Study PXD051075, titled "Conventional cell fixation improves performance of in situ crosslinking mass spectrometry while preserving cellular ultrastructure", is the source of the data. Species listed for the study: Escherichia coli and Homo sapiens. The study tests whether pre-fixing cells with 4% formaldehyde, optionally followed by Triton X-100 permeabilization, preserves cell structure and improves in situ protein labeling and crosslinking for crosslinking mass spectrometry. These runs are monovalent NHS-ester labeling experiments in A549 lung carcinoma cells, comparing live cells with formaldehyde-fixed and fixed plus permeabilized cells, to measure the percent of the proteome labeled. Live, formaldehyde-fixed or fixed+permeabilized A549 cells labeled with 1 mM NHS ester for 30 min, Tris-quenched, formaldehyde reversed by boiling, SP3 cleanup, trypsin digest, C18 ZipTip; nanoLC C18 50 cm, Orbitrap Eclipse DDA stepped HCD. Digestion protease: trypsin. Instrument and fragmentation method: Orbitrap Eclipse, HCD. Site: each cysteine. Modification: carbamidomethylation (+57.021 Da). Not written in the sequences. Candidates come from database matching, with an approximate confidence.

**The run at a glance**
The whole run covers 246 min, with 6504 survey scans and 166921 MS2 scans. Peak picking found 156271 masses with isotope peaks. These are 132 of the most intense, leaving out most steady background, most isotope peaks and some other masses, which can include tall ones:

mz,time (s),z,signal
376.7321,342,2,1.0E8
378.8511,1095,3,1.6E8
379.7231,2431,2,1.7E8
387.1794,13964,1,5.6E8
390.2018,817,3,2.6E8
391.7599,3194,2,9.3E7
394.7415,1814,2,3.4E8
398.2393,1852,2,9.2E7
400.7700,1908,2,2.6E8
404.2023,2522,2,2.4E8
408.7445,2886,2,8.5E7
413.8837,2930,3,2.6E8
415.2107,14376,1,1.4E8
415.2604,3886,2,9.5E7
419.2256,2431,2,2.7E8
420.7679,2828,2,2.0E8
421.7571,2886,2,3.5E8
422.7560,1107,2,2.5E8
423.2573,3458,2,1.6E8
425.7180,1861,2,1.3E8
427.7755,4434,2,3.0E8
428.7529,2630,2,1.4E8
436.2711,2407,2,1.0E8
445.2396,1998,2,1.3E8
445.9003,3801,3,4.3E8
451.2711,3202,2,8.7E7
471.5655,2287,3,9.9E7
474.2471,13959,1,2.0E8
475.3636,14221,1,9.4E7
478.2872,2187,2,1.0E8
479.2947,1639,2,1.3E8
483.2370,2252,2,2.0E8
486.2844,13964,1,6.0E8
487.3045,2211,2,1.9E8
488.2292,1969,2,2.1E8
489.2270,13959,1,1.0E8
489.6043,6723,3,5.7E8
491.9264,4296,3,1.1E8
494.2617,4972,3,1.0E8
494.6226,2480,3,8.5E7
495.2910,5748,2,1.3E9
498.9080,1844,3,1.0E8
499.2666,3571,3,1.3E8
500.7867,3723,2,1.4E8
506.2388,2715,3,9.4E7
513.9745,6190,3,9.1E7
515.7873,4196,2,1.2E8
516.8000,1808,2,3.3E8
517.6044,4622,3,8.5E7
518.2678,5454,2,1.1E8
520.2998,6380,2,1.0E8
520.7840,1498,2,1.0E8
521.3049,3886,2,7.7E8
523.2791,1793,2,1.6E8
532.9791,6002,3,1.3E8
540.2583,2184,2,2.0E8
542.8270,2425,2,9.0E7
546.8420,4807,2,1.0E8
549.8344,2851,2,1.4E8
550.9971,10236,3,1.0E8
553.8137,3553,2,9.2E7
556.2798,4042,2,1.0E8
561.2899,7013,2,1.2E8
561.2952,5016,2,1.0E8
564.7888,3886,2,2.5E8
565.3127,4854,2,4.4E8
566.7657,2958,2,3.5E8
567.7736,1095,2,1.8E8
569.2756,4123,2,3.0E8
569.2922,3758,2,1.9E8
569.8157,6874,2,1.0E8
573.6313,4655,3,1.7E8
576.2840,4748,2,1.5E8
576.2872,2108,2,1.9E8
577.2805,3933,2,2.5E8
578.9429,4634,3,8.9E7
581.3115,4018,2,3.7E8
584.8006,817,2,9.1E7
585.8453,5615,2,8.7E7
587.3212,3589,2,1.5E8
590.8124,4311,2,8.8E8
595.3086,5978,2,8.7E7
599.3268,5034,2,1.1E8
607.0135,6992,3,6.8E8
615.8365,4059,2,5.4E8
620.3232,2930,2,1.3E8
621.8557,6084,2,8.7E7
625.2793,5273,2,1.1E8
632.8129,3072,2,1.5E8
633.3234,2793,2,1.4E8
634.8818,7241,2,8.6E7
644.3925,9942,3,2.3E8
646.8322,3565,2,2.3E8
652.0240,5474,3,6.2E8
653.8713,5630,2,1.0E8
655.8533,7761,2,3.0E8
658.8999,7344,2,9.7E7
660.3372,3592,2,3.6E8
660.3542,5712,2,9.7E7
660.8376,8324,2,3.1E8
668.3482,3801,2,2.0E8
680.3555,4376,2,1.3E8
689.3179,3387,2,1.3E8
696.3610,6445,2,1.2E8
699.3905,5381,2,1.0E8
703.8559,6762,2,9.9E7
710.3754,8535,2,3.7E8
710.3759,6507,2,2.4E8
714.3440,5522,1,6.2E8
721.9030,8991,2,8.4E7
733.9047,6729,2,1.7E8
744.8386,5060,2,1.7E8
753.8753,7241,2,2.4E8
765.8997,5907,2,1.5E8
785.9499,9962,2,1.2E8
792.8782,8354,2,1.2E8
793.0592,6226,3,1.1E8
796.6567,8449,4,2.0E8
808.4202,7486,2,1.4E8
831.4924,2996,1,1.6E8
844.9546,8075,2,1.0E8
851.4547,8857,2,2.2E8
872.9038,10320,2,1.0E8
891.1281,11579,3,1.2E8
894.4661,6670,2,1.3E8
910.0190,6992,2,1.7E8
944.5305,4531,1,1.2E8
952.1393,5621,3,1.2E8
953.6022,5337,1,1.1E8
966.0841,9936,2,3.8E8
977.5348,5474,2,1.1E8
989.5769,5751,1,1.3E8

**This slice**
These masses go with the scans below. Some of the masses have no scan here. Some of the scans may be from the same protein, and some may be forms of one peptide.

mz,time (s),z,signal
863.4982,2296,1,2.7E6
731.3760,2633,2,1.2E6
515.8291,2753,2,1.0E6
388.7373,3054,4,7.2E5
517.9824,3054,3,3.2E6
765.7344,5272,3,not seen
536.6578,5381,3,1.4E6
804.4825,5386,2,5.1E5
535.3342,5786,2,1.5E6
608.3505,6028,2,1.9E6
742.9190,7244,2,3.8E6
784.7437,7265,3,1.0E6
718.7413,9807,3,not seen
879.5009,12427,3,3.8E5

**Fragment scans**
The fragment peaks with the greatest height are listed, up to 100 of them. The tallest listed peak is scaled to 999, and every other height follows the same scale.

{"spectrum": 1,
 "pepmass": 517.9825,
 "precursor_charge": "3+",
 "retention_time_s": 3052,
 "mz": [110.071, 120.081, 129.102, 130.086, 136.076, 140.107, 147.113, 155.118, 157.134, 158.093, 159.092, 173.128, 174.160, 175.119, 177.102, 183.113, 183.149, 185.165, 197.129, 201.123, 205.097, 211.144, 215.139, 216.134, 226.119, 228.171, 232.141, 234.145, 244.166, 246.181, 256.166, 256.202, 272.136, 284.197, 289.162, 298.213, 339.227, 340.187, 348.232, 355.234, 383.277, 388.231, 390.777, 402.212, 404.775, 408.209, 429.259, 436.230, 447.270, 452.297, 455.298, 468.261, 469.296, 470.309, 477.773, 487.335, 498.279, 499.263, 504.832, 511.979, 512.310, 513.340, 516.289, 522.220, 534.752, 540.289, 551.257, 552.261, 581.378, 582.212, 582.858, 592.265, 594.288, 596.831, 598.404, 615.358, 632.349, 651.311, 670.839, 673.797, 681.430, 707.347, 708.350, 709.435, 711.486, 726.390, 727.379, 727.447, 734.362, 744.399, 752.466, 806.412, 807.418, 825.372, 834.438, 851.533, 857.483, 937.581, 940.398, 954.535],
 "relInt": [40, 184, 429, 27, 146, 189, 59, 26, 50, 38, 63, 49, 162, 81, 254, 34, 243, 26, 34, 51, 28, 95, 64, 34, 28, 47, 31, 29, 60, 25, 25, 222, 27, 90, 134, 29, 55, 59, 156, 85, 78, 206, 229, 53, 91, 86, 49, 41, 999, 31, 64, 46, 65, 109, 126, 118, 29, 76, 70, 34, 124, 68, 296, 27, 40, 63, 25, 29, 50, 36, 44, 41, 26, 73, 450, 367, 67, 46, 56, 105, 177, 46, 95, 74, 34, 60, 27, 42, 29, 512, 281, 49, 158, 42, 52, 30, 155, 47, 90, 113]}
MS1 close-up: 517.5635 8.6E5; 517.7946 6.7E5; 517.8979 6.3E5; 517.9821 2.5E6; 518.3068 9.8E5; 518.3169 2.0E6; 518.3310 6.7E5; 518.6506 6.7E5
Match: RILSKPIEVQVGGR (confidence 0.99)
Source protein: Probable ATP-dependent RNA helicase DDX46 (DDX46, Q7L014)
What each peak is: 158.093 [y_1-NH3]; 175.119 [y_1]; 232.141 [y_2]; 272.136 [y_3-NH3]; 289.162 [y_3]; 339.227 [b_6-H2O++]; 340.187 [int PIE]; 348.232 [b_6++]; 383.277 [b_3]; 388.231 [y_4]; 404.775 [b_7++]; 452.297 [b_4-H2O]; 469.296 [b_8++]; 470.309 [b_4]; 477.773 [y_9++]; 499.263 [y_5-NH3]; 511.979 [prec-H2O+++]; 512.310 [prec-NH3+++]; 516.289 [y_5]; 581.378 [b_5-NH3]; 582.858 [b_10++]; 598.404 [b_5]; 615.358 [y_6]; 726.390 [y_7-H2O]; 727.379 [y_7-NH3]; 744.399 [y_7]; 857.483 [y_8]; 937.581 [b_8]; 954.535 [y_9]
Apparently also in the isolation window: GFYDKDSSGWSSSK/3 at m/z 517.56, with 147.113 [y_1]; 205.097 [b_2]; 234.145 [y_2]; 408.209 [y_4]; 594.288 [y_5]; 651.311 [y_6]; 825.372 [y_8]; 940.398 [y_9]

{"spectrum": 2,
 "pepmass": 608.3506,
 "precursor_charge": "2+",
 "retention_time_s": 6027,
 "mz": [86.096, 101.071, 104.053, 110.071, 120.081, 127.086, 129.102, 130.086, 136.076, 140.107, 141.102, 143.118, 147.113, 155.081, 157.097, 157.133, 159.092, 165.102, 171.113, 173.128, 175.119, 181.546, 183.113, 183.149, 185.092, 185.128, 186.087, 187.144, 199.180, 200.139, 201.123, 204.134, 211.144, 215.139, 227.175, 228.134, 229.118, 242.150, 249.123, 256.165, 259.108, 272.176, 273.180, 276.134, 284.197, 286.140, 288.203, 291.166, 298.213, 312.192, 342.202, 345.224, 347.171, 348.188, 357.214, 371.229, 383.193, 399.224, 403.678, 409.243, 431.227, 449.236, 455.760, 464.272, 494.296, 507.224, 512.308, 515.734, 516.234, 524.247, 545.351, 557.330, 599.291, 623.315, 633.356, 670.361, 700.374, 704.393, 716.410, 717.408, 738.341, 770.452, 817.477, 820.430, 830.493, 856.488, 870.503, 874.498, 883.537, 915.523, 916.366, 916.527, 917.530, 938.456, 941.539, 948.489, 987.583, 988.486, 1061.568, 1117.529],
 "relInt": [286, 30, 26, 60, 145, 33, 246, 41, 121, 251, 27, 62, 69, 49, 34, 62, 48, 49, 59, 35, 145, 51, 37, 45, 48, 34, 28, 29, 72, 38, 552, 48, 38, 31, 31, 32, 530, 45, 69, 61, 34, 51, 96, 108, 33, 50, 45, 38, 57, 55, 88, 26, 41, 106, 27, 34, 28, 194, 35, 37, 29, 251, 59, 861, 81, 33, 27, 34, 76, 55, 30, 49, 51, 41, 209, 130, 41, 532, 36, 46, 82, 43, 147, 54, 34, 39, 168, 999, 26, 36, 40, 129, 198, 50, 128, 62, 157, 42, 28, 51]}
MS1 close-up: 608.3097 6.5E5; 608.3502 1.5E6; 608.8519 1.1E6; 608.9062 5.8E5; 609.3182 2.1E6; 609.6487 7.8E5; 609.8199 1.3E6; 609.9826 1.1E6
Match: DLIGIAK[Propionyl]TGSGK (confidence 0.90)
Source protein: Probable ATP-dependent RNA helicase DDX46 (DDX46, Q7L014)
What each peak is: 86.096 [imm L/I]; 129.102 [y_1-H2O]; 130.086 [y_1-NH3]; 143.118 [int IG-CO]; 147.113 [y_1]; 157.133 [int IA-CO]; 171.113 [int IG]; 185.128 [int IA]; 199.180 [int LI-CO]; 201.123 [a_2]; 204.134 [y_2]; 227.175 [int LI]; 229.118 [b_2]; 242.150 [int GIA]; 256.165 [int AK[Propionyl]]; 284.197 [int LIG]; 291.166 [y_3]; 342.202 [b_3]; 348.188 [y_4]; 357.214 [int AK[Propionyl]T]; 371.229 [a_4]; 399.224 [b_4]; 409.243 [y_8++]; 431.227 [y_5-H2O]; 449.236 [y_5]; 494.296 [y_10++]; 512.308 [b_5]; 633.356 [y_6]; 704.393 [y_7]; 817.477 [y_8]; 856.488 [y_9-H2O]; 874.498 [y_9]; 987.583 [y_10]

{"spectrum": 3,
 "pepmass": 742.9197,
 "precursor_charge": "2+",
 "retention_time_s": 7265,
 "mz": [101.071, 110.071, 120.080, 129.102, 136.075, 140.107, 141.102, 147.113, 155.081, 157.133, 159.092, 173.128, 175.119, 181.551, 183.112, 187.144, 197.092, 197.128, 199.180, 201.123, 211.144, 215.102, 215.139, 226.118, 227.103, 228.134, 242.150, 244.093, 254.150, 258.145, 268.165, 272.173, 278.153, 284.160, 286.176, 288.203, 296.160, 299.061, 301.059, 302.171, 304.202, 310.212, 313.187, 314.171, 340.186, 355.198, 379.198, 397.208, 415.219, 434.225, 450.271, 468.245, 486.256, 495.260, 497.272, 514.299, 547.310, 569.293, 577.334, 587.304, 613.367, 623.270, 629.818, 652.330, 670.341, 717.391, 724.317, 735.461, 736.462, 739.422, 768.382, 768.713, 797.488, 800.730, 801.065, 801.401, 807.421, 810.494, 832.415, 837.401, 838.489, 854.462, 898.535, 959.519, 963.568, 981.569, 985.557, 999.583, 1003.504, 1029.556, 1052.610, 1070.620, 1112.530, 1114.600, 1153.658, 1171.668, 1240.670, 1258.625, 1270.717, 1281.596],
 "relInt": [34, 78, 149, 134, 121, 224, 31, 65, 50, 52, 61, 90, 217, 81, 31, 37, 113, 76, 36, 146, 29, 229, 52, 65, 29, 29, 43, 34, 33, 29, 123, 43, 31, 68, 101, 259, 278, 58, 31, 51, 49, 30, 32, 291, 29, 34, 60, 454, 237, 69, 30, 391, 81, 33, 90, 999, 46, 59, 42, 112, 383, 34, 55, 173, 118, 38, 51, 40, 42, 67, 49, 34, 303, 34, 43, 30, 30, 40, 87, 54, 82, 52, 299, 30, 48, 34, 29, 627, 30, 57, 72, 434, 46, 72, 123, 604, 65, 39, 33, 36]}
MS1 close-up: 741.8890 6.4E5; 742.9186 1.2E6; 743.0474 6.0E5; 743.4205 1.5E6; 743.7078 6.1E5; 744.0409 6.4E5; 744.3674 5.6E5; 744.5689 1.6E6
Match: no confident match

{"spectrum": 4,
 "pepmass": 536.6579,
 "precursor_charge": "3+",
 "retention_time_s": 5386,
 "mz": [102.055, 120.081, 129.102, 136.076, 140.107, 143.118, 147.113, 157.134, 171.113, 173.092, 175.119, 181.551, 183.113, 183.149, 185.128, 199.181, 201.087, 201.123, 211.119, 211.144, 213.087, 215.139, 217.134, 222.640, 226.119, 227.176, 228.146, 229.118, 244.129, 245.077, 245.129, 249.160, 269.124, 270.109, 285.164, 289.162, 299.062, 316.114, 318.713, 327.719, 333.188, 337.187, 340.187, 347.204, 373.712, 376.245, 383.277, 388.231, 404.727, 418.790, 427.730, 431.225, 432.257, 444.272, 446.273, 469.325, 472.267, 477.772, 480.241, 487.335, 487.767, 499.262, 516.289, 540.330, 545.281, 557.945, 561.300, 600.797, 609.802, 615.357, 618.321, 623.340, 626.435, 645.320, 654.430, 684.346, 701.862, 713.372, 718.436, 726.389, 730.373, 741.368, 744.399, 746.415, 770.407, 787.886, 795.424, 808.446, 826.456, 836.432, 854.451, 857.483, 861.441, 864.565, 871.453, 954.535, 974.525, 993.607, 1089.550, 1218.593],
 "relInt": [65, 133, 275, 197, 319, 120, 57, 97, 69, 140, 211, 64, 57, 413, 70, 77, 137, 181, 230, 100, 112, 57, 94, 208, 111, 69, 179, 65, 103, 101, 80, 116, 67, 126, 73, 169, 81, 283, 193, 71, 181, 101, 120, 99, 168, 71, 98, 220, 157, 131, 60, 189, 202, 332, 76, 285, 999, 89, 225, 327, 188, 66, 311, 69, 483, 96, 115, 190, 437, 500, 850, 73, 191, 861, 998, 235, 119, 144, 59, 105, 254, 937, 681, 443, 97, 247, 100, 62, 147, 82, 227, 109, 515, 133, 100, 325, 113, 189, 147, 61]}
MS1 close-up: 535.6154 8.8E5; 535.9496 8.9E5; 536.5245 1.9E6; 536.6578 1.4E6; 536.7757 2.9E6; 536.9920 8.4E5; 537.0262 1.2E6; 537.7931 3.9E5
Compared with scan 1, this peptide measures about 56.03 Da heavier. Recurring here: scan 1's y_3, y_4, y_5, y_6, y_7, y_8, y_9 and y_9++. Moved by the same mass, divided by the ion's charge: that scan's b_5 to 654.430, b_6++ to 376.245, b_8 to 993.607.
Match: RILSK[Propionyl]PIEVQVGGR (confidence 0.90)
Source protein: Probable ATP-dependent RNA helicase DDX46 (DDX46, Q7L014)
What each peak is: 102.055 [imm E]; 175.119 [y_1]; 289.162 [y_3]; 318.713 [b_5-H2O++]; 327.719 [b_5++]; 340.187 [int PIE]; 376.245 [b_6++]; 383.277 [b_3]; 388.231 [y_4]; 477.772 [y_9++]; 499.262 [y_5-NH3]; 516.289 [y_5]; 615.357 [y_6]; 626.435 [a_5]; 654.430 [b_5]; 726.389 [y_7-H2O]; 744.399 [y_7]; 857.483 [y_8]; 864.565 [b_7]; 954.535 [y_9]; 993.607 [b_8]

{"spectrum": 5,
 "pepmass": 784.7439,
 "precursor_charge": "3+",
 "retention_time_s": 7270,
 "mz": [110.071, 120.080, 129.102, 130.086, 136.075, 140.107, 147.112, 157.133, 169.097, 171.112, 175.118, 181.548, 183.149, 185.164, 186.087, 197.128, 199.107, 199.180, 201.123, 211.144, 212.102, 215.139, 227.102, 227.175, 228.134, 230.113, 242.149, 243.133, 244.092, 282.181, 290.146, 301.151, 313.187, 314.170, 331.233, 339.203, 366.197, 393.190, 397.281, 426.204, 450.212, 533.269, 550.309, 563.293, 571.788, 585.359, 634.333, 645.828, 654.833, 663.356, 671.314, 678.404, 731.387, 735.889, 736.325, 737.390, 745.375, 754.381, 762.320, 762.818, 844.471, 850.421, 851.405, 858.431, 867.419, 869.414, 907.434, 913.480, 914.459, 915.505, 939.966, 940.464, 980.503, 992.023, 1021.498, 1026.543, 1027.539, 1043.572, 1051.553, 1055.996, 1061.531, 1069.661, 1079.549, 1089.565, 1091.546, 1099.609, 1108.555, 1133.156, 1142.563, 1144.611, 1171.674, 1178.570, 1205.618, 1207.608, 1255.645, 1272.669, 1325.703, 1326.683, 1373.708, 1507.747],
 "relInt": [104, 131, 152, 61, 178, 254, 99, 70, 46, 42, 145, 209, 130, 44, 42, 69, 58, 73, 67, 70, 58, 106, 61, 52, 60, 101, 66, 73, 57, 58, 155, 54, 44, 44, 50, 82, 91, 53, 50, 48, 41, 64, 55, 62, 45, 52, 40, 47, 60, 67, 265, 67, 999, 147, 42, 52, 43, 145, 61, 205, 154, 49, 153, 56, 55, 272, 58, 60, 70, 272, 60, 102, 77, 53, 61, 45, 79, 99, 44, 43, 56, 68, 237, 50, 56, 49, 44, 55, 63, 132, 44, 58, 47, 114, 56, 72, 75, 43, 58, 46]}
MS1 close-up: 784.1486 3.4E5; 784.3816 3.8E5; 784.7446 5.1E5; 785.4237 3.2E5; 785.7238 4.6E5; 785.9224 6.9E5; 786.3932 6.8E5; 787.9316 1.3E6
Match: HGYEK[Propionyl]PTPIQTQAIPAIMSGR at M+1 (confidence 0.90)
Source protein: Probable ATP-dependent RNA helicase DDX46 (DDX46, Q7L014)
What each peak is: 110.071 [imm H]; 136.075 [imm Y]; 169.097 [int PA]; 171.112 [int PT-CO]; 175.118 [y_1]; 183.149 [int PI-CO]; 199.107 [int PT]; 211.144 [int PI]; 212.102 [int QT-H2O]; 230.113 [int QT]; 242.149 [int IQ]; 282.181 [int K[Propionyl]P]; 301.151 [int TQA]; 313.187 [int QAI]; 314.170 [int EK[Propionyl]]; 339.203 [int PIQ]; 366.197 [y_7++]; 426.204 [b_7-H2O++]; 450.212 [y_4]; 563.293 [y_5]; 634.333 [y_6]; 645.828 [b_11-H2O++]; 654.833 [b_11++]; 671.314 [b_5]; 731.387 [y_7]; 745.375 [b_13-H2O++]; 754.381 [b_13++]; 844.471 [y_8]; 851.405 [b_7-H2O]; 869.414 [b_7]; 915.505 [y_9]; 1026.543 [y_10-NH3]; 1027.539 [y_10-NH3 13C]; 1043.572 [y_10]; 1051.553 [a_9]; 1061.531 [b_9-H2O]; 1079.549 [b_9]; 1144.611 [y_11]; 1207.608 [b_10]; 1255.645 [y_12-NH3]; 1272.669 [y_12]; 1507.747 [b_13]

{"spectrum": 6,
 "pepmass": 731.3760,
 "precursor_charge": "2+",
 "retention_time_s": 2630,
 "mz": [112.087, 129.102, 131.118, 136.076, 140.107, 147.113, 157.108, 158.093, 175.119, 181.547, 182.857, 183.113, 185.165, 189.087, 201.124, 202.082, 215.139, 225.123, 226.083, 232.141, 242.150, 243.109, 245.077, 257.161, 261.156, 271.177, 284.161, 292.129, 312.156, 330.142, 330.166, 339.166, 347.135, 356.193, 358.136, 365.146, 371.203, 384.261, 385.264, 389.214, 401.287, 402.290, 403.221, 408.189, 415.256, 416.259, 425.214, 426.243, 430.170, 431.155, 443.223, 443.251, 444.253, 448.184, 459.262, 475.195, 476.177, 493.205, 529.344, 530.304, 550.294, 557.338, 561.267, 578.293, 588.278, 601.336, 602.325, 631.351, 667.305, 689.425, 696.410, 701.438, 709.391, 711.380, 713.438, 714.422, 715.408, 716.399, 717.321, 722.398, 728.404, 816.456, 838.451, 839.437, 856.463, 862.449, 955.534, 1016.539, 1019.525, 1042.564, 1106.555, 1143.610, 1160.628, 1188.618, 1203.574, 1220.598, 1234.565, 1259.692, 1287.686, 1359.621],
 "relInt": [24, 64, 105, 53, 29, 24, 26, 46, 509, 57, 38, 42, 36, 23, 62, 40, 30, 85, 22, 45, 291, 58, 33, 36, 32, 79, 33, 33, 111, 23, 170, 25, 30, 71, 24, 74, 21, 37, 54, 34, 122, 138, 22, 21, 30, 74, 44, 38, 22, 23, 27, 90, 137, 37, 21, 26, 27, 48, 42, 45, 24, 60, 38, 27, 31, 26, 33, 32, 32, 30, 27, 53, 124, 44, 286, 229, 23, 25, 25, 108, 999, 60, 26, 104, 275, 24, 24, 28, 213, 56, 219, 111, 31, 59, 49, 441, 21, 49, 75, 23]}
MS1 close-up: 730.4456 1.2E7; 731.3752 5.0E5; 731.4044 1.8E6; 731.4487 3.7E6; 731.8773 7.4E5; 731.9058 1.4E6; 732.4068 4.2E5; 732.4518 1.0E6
Match: LQNSYQPTNK[Propionyl]GR (confidence 0.90)
Source protein: Probable ATP-dependent RNA helicase DDX46 (DDX46, Q7L014)
What each peak is: 112.087 [imm R-NH3]; 136.076 [imm Y]; 157.108 [y_1-H2O]; 158.093 [y_1-NH3]; 175.119 [y_1]; 202.082 [int NS]; 225.123 [b_2-NH3]; 232.141 [y_2]; 242.150 [b_2]; 243.109 [int QN]; 292.129 [int YQ]; 330.142 [int QNS]; 339.166 [b_3-NH3]; 347.135 [int NSY-H2O]; 356.193 [b_3]; 365.146 [int NSY]; 416.259 [y_3]; 425.214 [b_4-H2O]; 443.223 [b_4]; 493.205 [int QNSY]; 530.304 [y_4]; 588.278 [b_5-H2O]; 631.351 [y_5]; 711.380 [y_6-NH3]; 717.321 [b_6-NH3]; 728.404 [y_6]; 838.451 [y_7-H2O]; 839.437 [y_7-NH3]; 856.463 [y_7]; 1019.525 [y_8]; 1106.555 [y_9]; 1203.574 [y_10-NH3]; 1220.598 [y_10]

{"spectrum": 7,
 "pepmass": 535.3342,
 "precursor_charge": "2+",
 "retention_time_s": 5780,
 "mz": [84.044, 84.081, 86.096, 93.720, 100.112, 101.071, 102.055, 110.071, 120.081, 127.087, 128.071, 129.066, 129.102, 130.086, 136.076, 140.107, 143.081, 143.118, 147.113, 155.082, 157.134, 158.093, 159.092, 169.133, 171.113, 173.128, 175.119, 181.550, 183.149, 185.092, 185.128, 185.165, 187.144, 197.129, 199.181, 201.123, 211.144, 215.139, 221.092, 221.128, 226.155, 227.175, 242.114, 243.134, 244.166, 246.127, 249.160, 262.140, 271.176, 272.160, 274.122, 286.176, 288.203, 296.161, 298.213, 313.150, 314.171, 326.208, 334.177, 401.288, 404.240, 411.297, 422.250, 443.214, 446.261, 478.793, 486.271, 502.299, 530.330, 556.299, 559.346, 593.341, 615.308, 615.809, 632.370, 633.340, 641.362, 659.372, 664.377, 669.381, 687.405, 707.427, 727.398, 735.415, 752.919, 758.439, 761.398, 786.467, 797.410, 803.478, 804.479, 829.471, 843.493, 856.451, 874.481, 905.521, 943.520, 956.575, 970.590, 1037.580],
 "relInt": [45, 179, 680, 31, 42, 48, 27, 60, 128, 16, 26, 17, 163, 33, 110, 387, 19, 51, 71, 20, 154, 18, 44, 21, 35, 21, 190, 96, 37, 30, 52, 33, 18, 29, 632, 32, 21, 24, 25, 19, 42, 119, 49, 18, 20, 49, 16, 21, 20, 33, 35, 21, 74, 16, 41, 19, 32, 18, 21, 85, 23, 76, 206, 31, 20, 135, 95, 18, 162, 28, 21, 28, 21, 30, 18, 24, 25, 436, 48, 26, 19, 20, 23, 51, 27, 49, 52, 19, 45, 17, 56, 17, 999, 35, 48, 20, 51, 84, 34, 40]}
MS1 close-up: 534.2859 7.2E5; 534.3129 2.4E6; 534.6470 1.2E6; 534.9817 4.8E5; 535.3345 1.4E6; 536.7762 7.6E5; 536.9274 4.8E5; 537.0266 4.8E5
Match: LIK[Propionyl]EELIR (confidence 0.90)
Source protein: Probable ATP-dependent RNA helicase DDX46 (DDX46, Q7L014) (or a close relative)
What each peak is: 84.044 [imm E-H2O]; 86.096 [imm L/I]; 102.055 [imm E]; 158.093 [y_1-NH3]; 175.119 [y_1]; 199.181 [a_2]; 215.139 [int EL-CO]; 227.175 [b_2]; 243.134 [int EL]; 271.176 [y_2-NH3]; 286.176 [int K[Propionyl]E-CO]; 288.203 [y_2]; 296.161 [int K[Propionyl]E-H2O]; 298.213 [int IK[Propionyl]]; 314.171 [int K[Propionyl]E]; 401.288 [y_3]; 411.297 [b_3]; 422.250 [y_6++]; 443.214 [int K[Propionyl]EE]; 478.793 [y_7++]; 530.330 [y_4]; 556.299 [int IK[Propionyl]EE]; 641.362 [y_5-H2O]; 659.372 [y_5]; 669.381 [b_5]; 843.493 [y_6]; 956.575 [y_7]

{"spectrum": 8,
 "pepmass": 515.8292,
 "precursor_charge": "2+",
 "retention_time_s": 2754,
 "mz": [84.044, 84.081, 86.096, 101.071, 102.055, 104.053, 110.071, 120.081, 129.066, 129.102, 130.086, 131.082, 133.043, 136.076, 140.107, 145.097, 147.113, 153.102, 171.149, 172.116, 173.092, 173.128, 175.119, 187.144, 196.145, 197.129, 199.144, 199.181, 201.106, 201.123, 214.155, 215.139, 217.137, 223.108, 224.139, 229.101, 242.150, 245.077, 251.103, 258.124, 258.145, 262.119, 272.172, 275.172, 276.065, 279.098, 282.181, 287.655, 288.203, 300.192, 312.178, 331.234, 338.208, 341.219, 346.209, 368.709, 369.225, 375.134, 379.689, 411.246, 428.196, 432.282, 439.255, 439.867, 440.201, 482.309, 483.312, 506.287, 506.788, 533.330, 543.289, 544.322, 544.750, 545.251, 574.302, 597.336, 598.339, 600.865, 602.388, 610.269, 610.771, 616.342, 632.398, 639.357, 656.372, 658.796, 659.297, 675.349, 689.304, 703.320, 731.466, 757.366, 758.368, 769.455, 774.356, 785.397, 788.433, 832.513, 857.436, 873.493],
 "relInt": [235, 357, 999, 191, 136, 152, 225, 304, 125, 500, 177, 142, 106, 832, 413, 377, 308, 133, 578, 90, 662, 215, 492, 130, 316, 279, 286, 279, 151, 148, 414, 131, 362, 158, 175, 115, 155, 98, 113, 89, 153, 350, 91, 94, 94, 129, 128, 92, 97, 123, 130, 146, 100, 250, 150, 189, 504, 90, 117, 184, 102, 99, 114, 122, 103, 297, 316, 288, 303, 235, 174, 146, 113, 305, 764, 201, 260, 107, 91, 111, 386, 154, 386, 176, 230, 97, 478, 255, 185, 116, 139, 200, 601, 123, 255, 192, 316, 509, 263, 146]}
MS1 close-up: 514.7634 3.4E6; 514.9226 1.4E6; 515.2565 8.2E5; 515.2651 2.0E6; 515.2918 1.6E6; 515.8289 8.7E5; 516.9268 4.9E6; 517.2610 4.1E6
Match: VVTVVTTK[Propionyl]K (confidence 0.40)
Source protein: Probable ATP-dependent RNA helicase DDX46 (DDX46, Q7L014), if the peptide is right
What each peak is: 84.081 [imm K-NH3]; 129.102 [y_1-H2O]; 130.086 [y_1-NH3]; 147.113 [y_1]; 171.149 [a_2]; 199.144 [b_2]; 282.181 [b_3-H2O]; 300.192 [b_3]; 331.234 [y_2]; 432.282 [y_3]; 533.330 [y_4]; 632.398 [y_5]; 731.466 [y_6]; 832.513 [y_7]

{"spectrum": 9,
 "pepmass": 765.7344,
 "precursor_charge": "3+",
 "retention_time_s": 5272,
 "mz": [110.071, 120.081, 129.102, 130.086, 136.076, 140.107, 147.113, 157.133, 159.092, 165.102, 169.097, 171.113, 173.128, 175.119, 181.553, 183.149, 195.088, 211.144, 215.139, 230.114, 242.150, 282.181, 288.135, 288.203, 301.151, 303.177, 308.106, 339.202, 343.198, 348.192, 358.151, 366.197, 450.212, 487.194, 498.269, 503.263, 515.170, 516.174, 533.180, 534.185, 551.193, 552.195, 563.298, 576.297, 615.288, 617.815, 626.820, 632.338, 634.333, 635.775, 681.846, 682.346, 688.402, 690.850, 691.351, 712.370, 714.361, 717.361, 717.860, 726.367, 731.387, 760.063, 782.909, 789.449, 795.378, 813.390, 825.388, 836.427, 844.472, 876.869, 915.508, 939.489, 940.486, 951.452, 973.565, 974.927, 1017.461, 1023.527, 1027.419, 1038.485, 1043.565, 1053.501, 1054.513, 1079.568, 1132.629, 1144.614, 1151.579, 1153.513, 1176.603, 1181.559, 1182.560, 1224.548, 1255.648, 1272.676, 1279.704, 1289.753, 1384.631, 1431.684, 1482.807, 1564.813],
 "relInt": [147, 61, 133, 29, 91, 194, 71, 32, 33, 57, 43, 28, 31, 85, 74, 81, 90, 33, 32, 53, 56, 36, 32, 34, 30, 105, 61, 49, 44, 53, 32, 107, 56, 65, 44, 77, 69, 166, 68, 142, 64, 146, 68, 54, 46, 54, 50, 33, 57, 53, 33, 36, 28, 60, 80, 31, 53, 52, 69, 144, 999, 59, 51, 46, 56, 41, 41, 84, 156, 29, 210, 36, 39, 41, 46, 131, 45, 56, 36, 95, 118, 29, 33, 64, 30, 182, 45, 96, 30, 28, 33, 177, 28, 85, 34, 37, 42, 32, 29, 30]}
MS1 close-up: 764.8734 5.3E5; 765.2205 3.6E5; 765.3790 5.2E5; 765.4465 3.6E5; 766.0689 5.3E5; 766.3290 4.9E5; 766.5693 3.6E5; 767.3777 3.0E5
Match: HGYEKPTPIQTQAIPAIMSGR (confidence 0.99)
Source protein: Probable ATP-dependent RNA helicase DDX46 (DDX46, Q7L014)
What each peak is: 110.071 [imm H]; 136.076 [imm Y]; 169.097 [int PA]; 175.119 [y_1]; 183.149 [int PI-CO]; 195.088 [b_2]; 211.144 [int PI]; 230.114 [int QT]; 242.150 [int IQ]; 282.181 [int AIP]; 301.151 [int TQA]; 339.202 [int PIQ]; 343.198 [int IQT]; 358.151 [b_3]; 366.197 [y_7++]; 450.212 [y_4]; 487.194 [b_4]; 503.263 [b_9-H2O++]; 563.298 [y_5]; 576.297 [b_10++]; 615.288 [b_5]; 617.815 [b_11-H2O++]; 626.820 [b_11++]; 634.333 [y_6]; 681.846 [b_12-H2O++]; 682.346 [b_12-H2O++ 13C]; 690.850 [b_12++]; 691.351 [b_12++ 13C]; 714.361 [y_7-NH3]; 717.361 [b_13-H2O++]; 717.860 [b_13-NH3++]; 726.367 [b_13++]; 731.387 [y_7]; 760.063 [prec-NH3+++]; 782.909 [b_14++]; 795.378 [b_7-H2O]; 813.390 [b_7]; 844.472 [y_8]; 915.508 [y_9]; 1023.527 [b_9]; 1043.565 [y_10]; 1079.568 [y_20++]; 1144.614 [y_11]; 1151.579 [b_10]; 1255.648 [y_12-NH3]; 1272.676 [y_12]; 1482.807 [y_14]; 1564.813 [b_14]

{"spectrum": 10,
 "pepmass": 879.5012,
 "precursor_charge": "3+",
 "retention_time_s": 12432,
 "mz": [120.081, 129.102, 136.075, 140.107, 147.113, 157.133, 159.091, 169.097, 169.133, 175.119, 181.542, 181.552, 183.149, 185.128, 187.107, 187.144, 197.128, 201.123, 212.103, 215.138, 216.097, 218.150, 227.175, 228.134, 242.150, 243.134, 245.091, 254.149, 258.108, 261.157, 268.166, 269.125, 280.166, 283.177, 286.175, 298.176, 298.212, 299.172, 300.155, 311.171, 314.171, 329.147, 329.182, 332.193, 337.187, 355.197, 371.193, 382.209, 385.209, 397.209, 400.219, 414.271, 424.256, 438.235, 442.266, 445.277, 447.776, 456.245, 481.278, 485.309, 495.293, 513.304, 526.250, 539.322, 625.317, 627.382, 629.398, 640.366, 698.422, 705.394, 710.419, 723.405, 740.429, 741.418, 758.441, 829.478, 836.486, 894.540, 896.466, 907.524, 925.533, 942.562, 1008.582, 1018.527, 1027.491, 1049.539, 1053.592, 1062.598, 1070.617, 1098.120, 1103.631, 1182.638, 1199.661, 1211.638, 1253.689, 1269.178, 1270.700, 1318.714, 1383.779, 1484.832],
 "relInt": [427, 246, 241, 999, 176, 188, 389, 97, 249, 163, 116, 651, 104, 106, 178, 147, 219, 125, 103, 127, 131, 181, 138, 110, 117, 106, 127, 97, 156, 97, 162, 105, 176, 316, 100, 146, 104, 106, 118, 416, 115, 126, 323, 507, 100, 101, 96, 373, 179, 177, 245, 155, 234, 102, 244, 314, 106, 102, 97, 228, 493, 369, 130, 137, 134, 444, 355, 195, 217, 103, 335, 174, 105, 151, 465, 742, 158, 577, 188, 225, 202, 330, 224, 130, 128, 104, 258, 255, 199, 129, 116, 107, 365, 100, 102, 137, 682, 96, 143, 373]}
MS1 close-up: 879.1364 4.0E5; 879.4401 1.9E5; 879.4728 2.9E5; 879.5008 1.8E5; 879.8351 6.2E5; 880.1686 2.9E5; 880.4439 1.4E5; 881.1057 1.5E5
Match: GGTILAPTVSAK[Propionyl]TIAEQLAEK[Propionyl]INAK (confidence 0.90)
Source protein: Probable ATP-dependent RNA helicase DDX46 (DDX46, Q7L014)
What each peak is: 129.102 [y_1-H2O]; 147.113 [y_1]; 157.133 [int LA-CO]; 169.097 [int AP]; 185.128 [int LA]; 187.107 [int VS]; 187.144 [int TI-CO]; 197.128 [int TI-H2O]; 201.123 [y_2-NH3]; 215.138 [int TI]; 216.097 [b_3]; 218.150 [y_2]; 227.175 [int IL]; 228.134 [int IN]; 242.150 [int QL]; 258.108 [int EQ]; 268.166 [int K[Propionyl]T-H2O]; 280.166 [int PTV-H2O]; 286.175 [int K[Propionyl]T]; 298.176 [int PTV]; 298.212 [int K[Propionyl]I]; 299.172 [int INA]; 311.171 [b_4-H2O]; 314.171 [int EK[Propionyl]]; 329.147 [int AEQ]; 329.182 [b_4]; 332.193 [y_3]; 371.193 [int EQL]; 385.209 [int AEK[Propionyl]]; 414.271 [a_5]; 424.256 [b_5-H2O]; 442.266 [b_5]; 445.277 [y_4]; 456.245 [int PTVSA]; 485.309 [a_6]; 495.293 [b_6-H2O]; 513.304 [b_6]; 629.398 [y_5]; 640.366 [int PTVSAK[Propionyl]]; 710.419 [b_15-H2O++]; 740.429 [y_6-H2O]; 741.418 [y_6-NH3]; 758.441 [y_6]; 829.478 [y_7]; 925.533 [y_8-NH3]; 942.562 [y_8]; 1053.592 [y_9-NH3]; 1062.598 [y_19++]; 1070.617 [y_9]; 1098.120 [y_20++]; 1182.638 [y_10-NH3]; 1199.661 [y_10]; 1270.700 [y_11]; 1383.779 [y_12]; 1484.832 [y_13]

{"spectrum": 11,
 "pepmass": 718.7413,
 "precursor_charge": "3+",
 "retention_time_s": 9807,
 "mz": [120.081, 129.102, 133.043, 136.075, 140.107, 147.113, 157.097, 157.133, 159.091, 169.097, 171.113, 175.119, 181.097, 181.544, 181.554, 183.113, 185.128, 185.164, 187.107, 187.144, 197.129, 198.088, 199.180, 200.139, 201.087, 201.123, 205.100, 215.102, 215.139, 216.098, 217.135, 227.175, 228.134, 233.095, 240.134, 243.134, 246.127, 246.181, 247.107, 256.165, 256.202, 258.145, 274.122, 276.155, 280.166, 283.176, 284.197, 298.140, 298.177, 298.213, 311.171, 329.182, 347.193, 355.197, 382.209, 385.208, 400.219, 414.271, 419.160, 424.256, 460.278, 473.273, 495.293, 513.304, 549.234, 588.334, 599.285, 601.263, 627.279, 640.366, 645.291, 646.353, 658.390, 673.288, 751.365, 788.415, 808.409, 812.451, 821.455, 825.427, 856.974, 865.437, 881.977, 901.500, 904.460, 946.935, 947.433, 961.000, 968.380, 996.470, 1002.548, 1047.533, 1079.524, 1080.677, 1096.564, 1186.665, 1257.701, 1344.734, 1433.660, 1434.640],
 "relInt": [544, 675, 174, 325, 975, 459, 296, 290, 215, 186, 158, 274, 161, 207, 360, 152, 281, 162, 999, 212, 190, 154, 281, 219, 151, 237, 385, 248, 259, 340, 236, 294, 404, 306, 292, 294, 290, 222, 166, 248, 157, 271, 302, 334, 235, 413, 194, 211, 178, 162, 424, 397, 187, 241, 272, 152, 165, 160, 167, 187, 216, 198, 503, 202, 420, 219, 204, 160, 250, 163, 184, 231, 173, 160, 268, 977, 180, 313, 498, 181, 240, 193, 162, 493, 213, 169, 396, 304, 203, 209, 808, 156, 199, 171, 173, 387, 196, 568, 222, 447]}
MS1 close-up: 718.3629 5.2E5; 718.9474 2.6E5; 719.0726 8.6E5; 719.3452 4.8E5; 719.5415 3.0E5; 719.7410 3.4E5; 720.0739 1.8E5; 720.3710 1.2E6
Against scan 10, the neutral mass is about 482.28 Da lighter. Shared peaks include that scan's b_3, b_4, b_6 and y_1. Shifted by that mass: scan 10's y_6 to 276.155 (y_2 here), y_7 to 347.193 (y_3 here), y_8 to 460.278 (y_4 here), y_9 to 588.334 (y_5 here), y_11 to 788.415 (y_7 here).
Match: GGTILAPTVSAK[Propionyl]TIAEQLAEK (confidence 0.90)
Source protein: Probable ATP-dependent RNA helicase DDX46 (DDX46, Q7L014)
What each peak is: 129.102 [y_1-H2O]; 147.113 [y_1]; 198.088 [b_3-H2O]; 216.098 [b_3]; 258.145 [y_2-H2O]; 276.155 [y_2]; 280.166 [int PTV-H2O]; 298.177 [int PTV]; 298.213 [int ILA]; 311.171 [b_4-H2O]; 329.182 [b_4]; 347.193 [y_3]; 385.208 [int PTVS]; 424.256 [b_5-H2O]; 460.278 [y_4]; 495.293 [b_6-H2O]; 513.304 [b_6]; 588.334 [y_5]; 640.366 [int PTVSAK[Propionyl]]; 788.415 [y_7]; 812.451 [y_15-H2O++]; 821.455 [y_15++]; 856.974 [y_16++]; 901.500 [y_8]; 1002.548 [y_9]; 1186.665 [y_10]; 1257.701 [y_11]; 1344.734 [y_12]

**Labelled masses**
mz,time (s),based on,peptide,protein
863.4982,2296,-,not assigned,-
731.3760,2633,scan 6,LQNSYQPTNK[Propionyl]GR,DDX46
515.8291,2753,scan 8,VVTVVTTK[Propionyl]K (only a guess),"DDX46, if the peptide is right"
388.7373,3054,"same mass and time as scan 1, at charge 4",RILSKPIEVQVGGR,DDX46
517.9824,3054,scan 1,RILSKPIEVQVGGR,DDX46
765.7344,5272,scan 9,HGYEKPTPIQTQAIPAIMSGR,DDX46
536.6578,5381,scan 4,RILSK[Propionyl]PIEVQVGGR,DDX46
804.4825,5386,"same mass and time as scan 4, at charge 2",RILSK[Propionyl]PIEVQVGGR,DDX46
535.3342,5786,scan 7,LIK[Propionyl]EELIR,DDX46 (or a close relative)
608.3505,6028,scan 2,DLIGIAK[Propionyl]TGSGK,DDX46
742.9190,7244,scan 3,not assigned,-
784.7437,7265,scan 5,HGYEK[Propionyl]PTPIQTQAIPAIMSGR at M+1,DDX46
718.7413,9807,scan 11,GGTILAPTVSAK[Propionyl]TIAEQLAEK,DDX46
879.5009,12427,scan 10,GGTILAPTVSAK[Propionyl]TIAEQLAEK[Propionyl]INAK,DDX46

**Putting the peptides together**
- Scans 1, 2, 4, 5, 6, 7, 9, 10 and 11: 7 peptides of Probable ATP-dependent RNA helicase DDX46 (DDX46, Q7L014). These scans cover residues 390-422, 573-586, 883-907 and 1008-1027 of its 1031 residues. 1 of the peptides could also come from a close relative. Scan 8 may belong here too.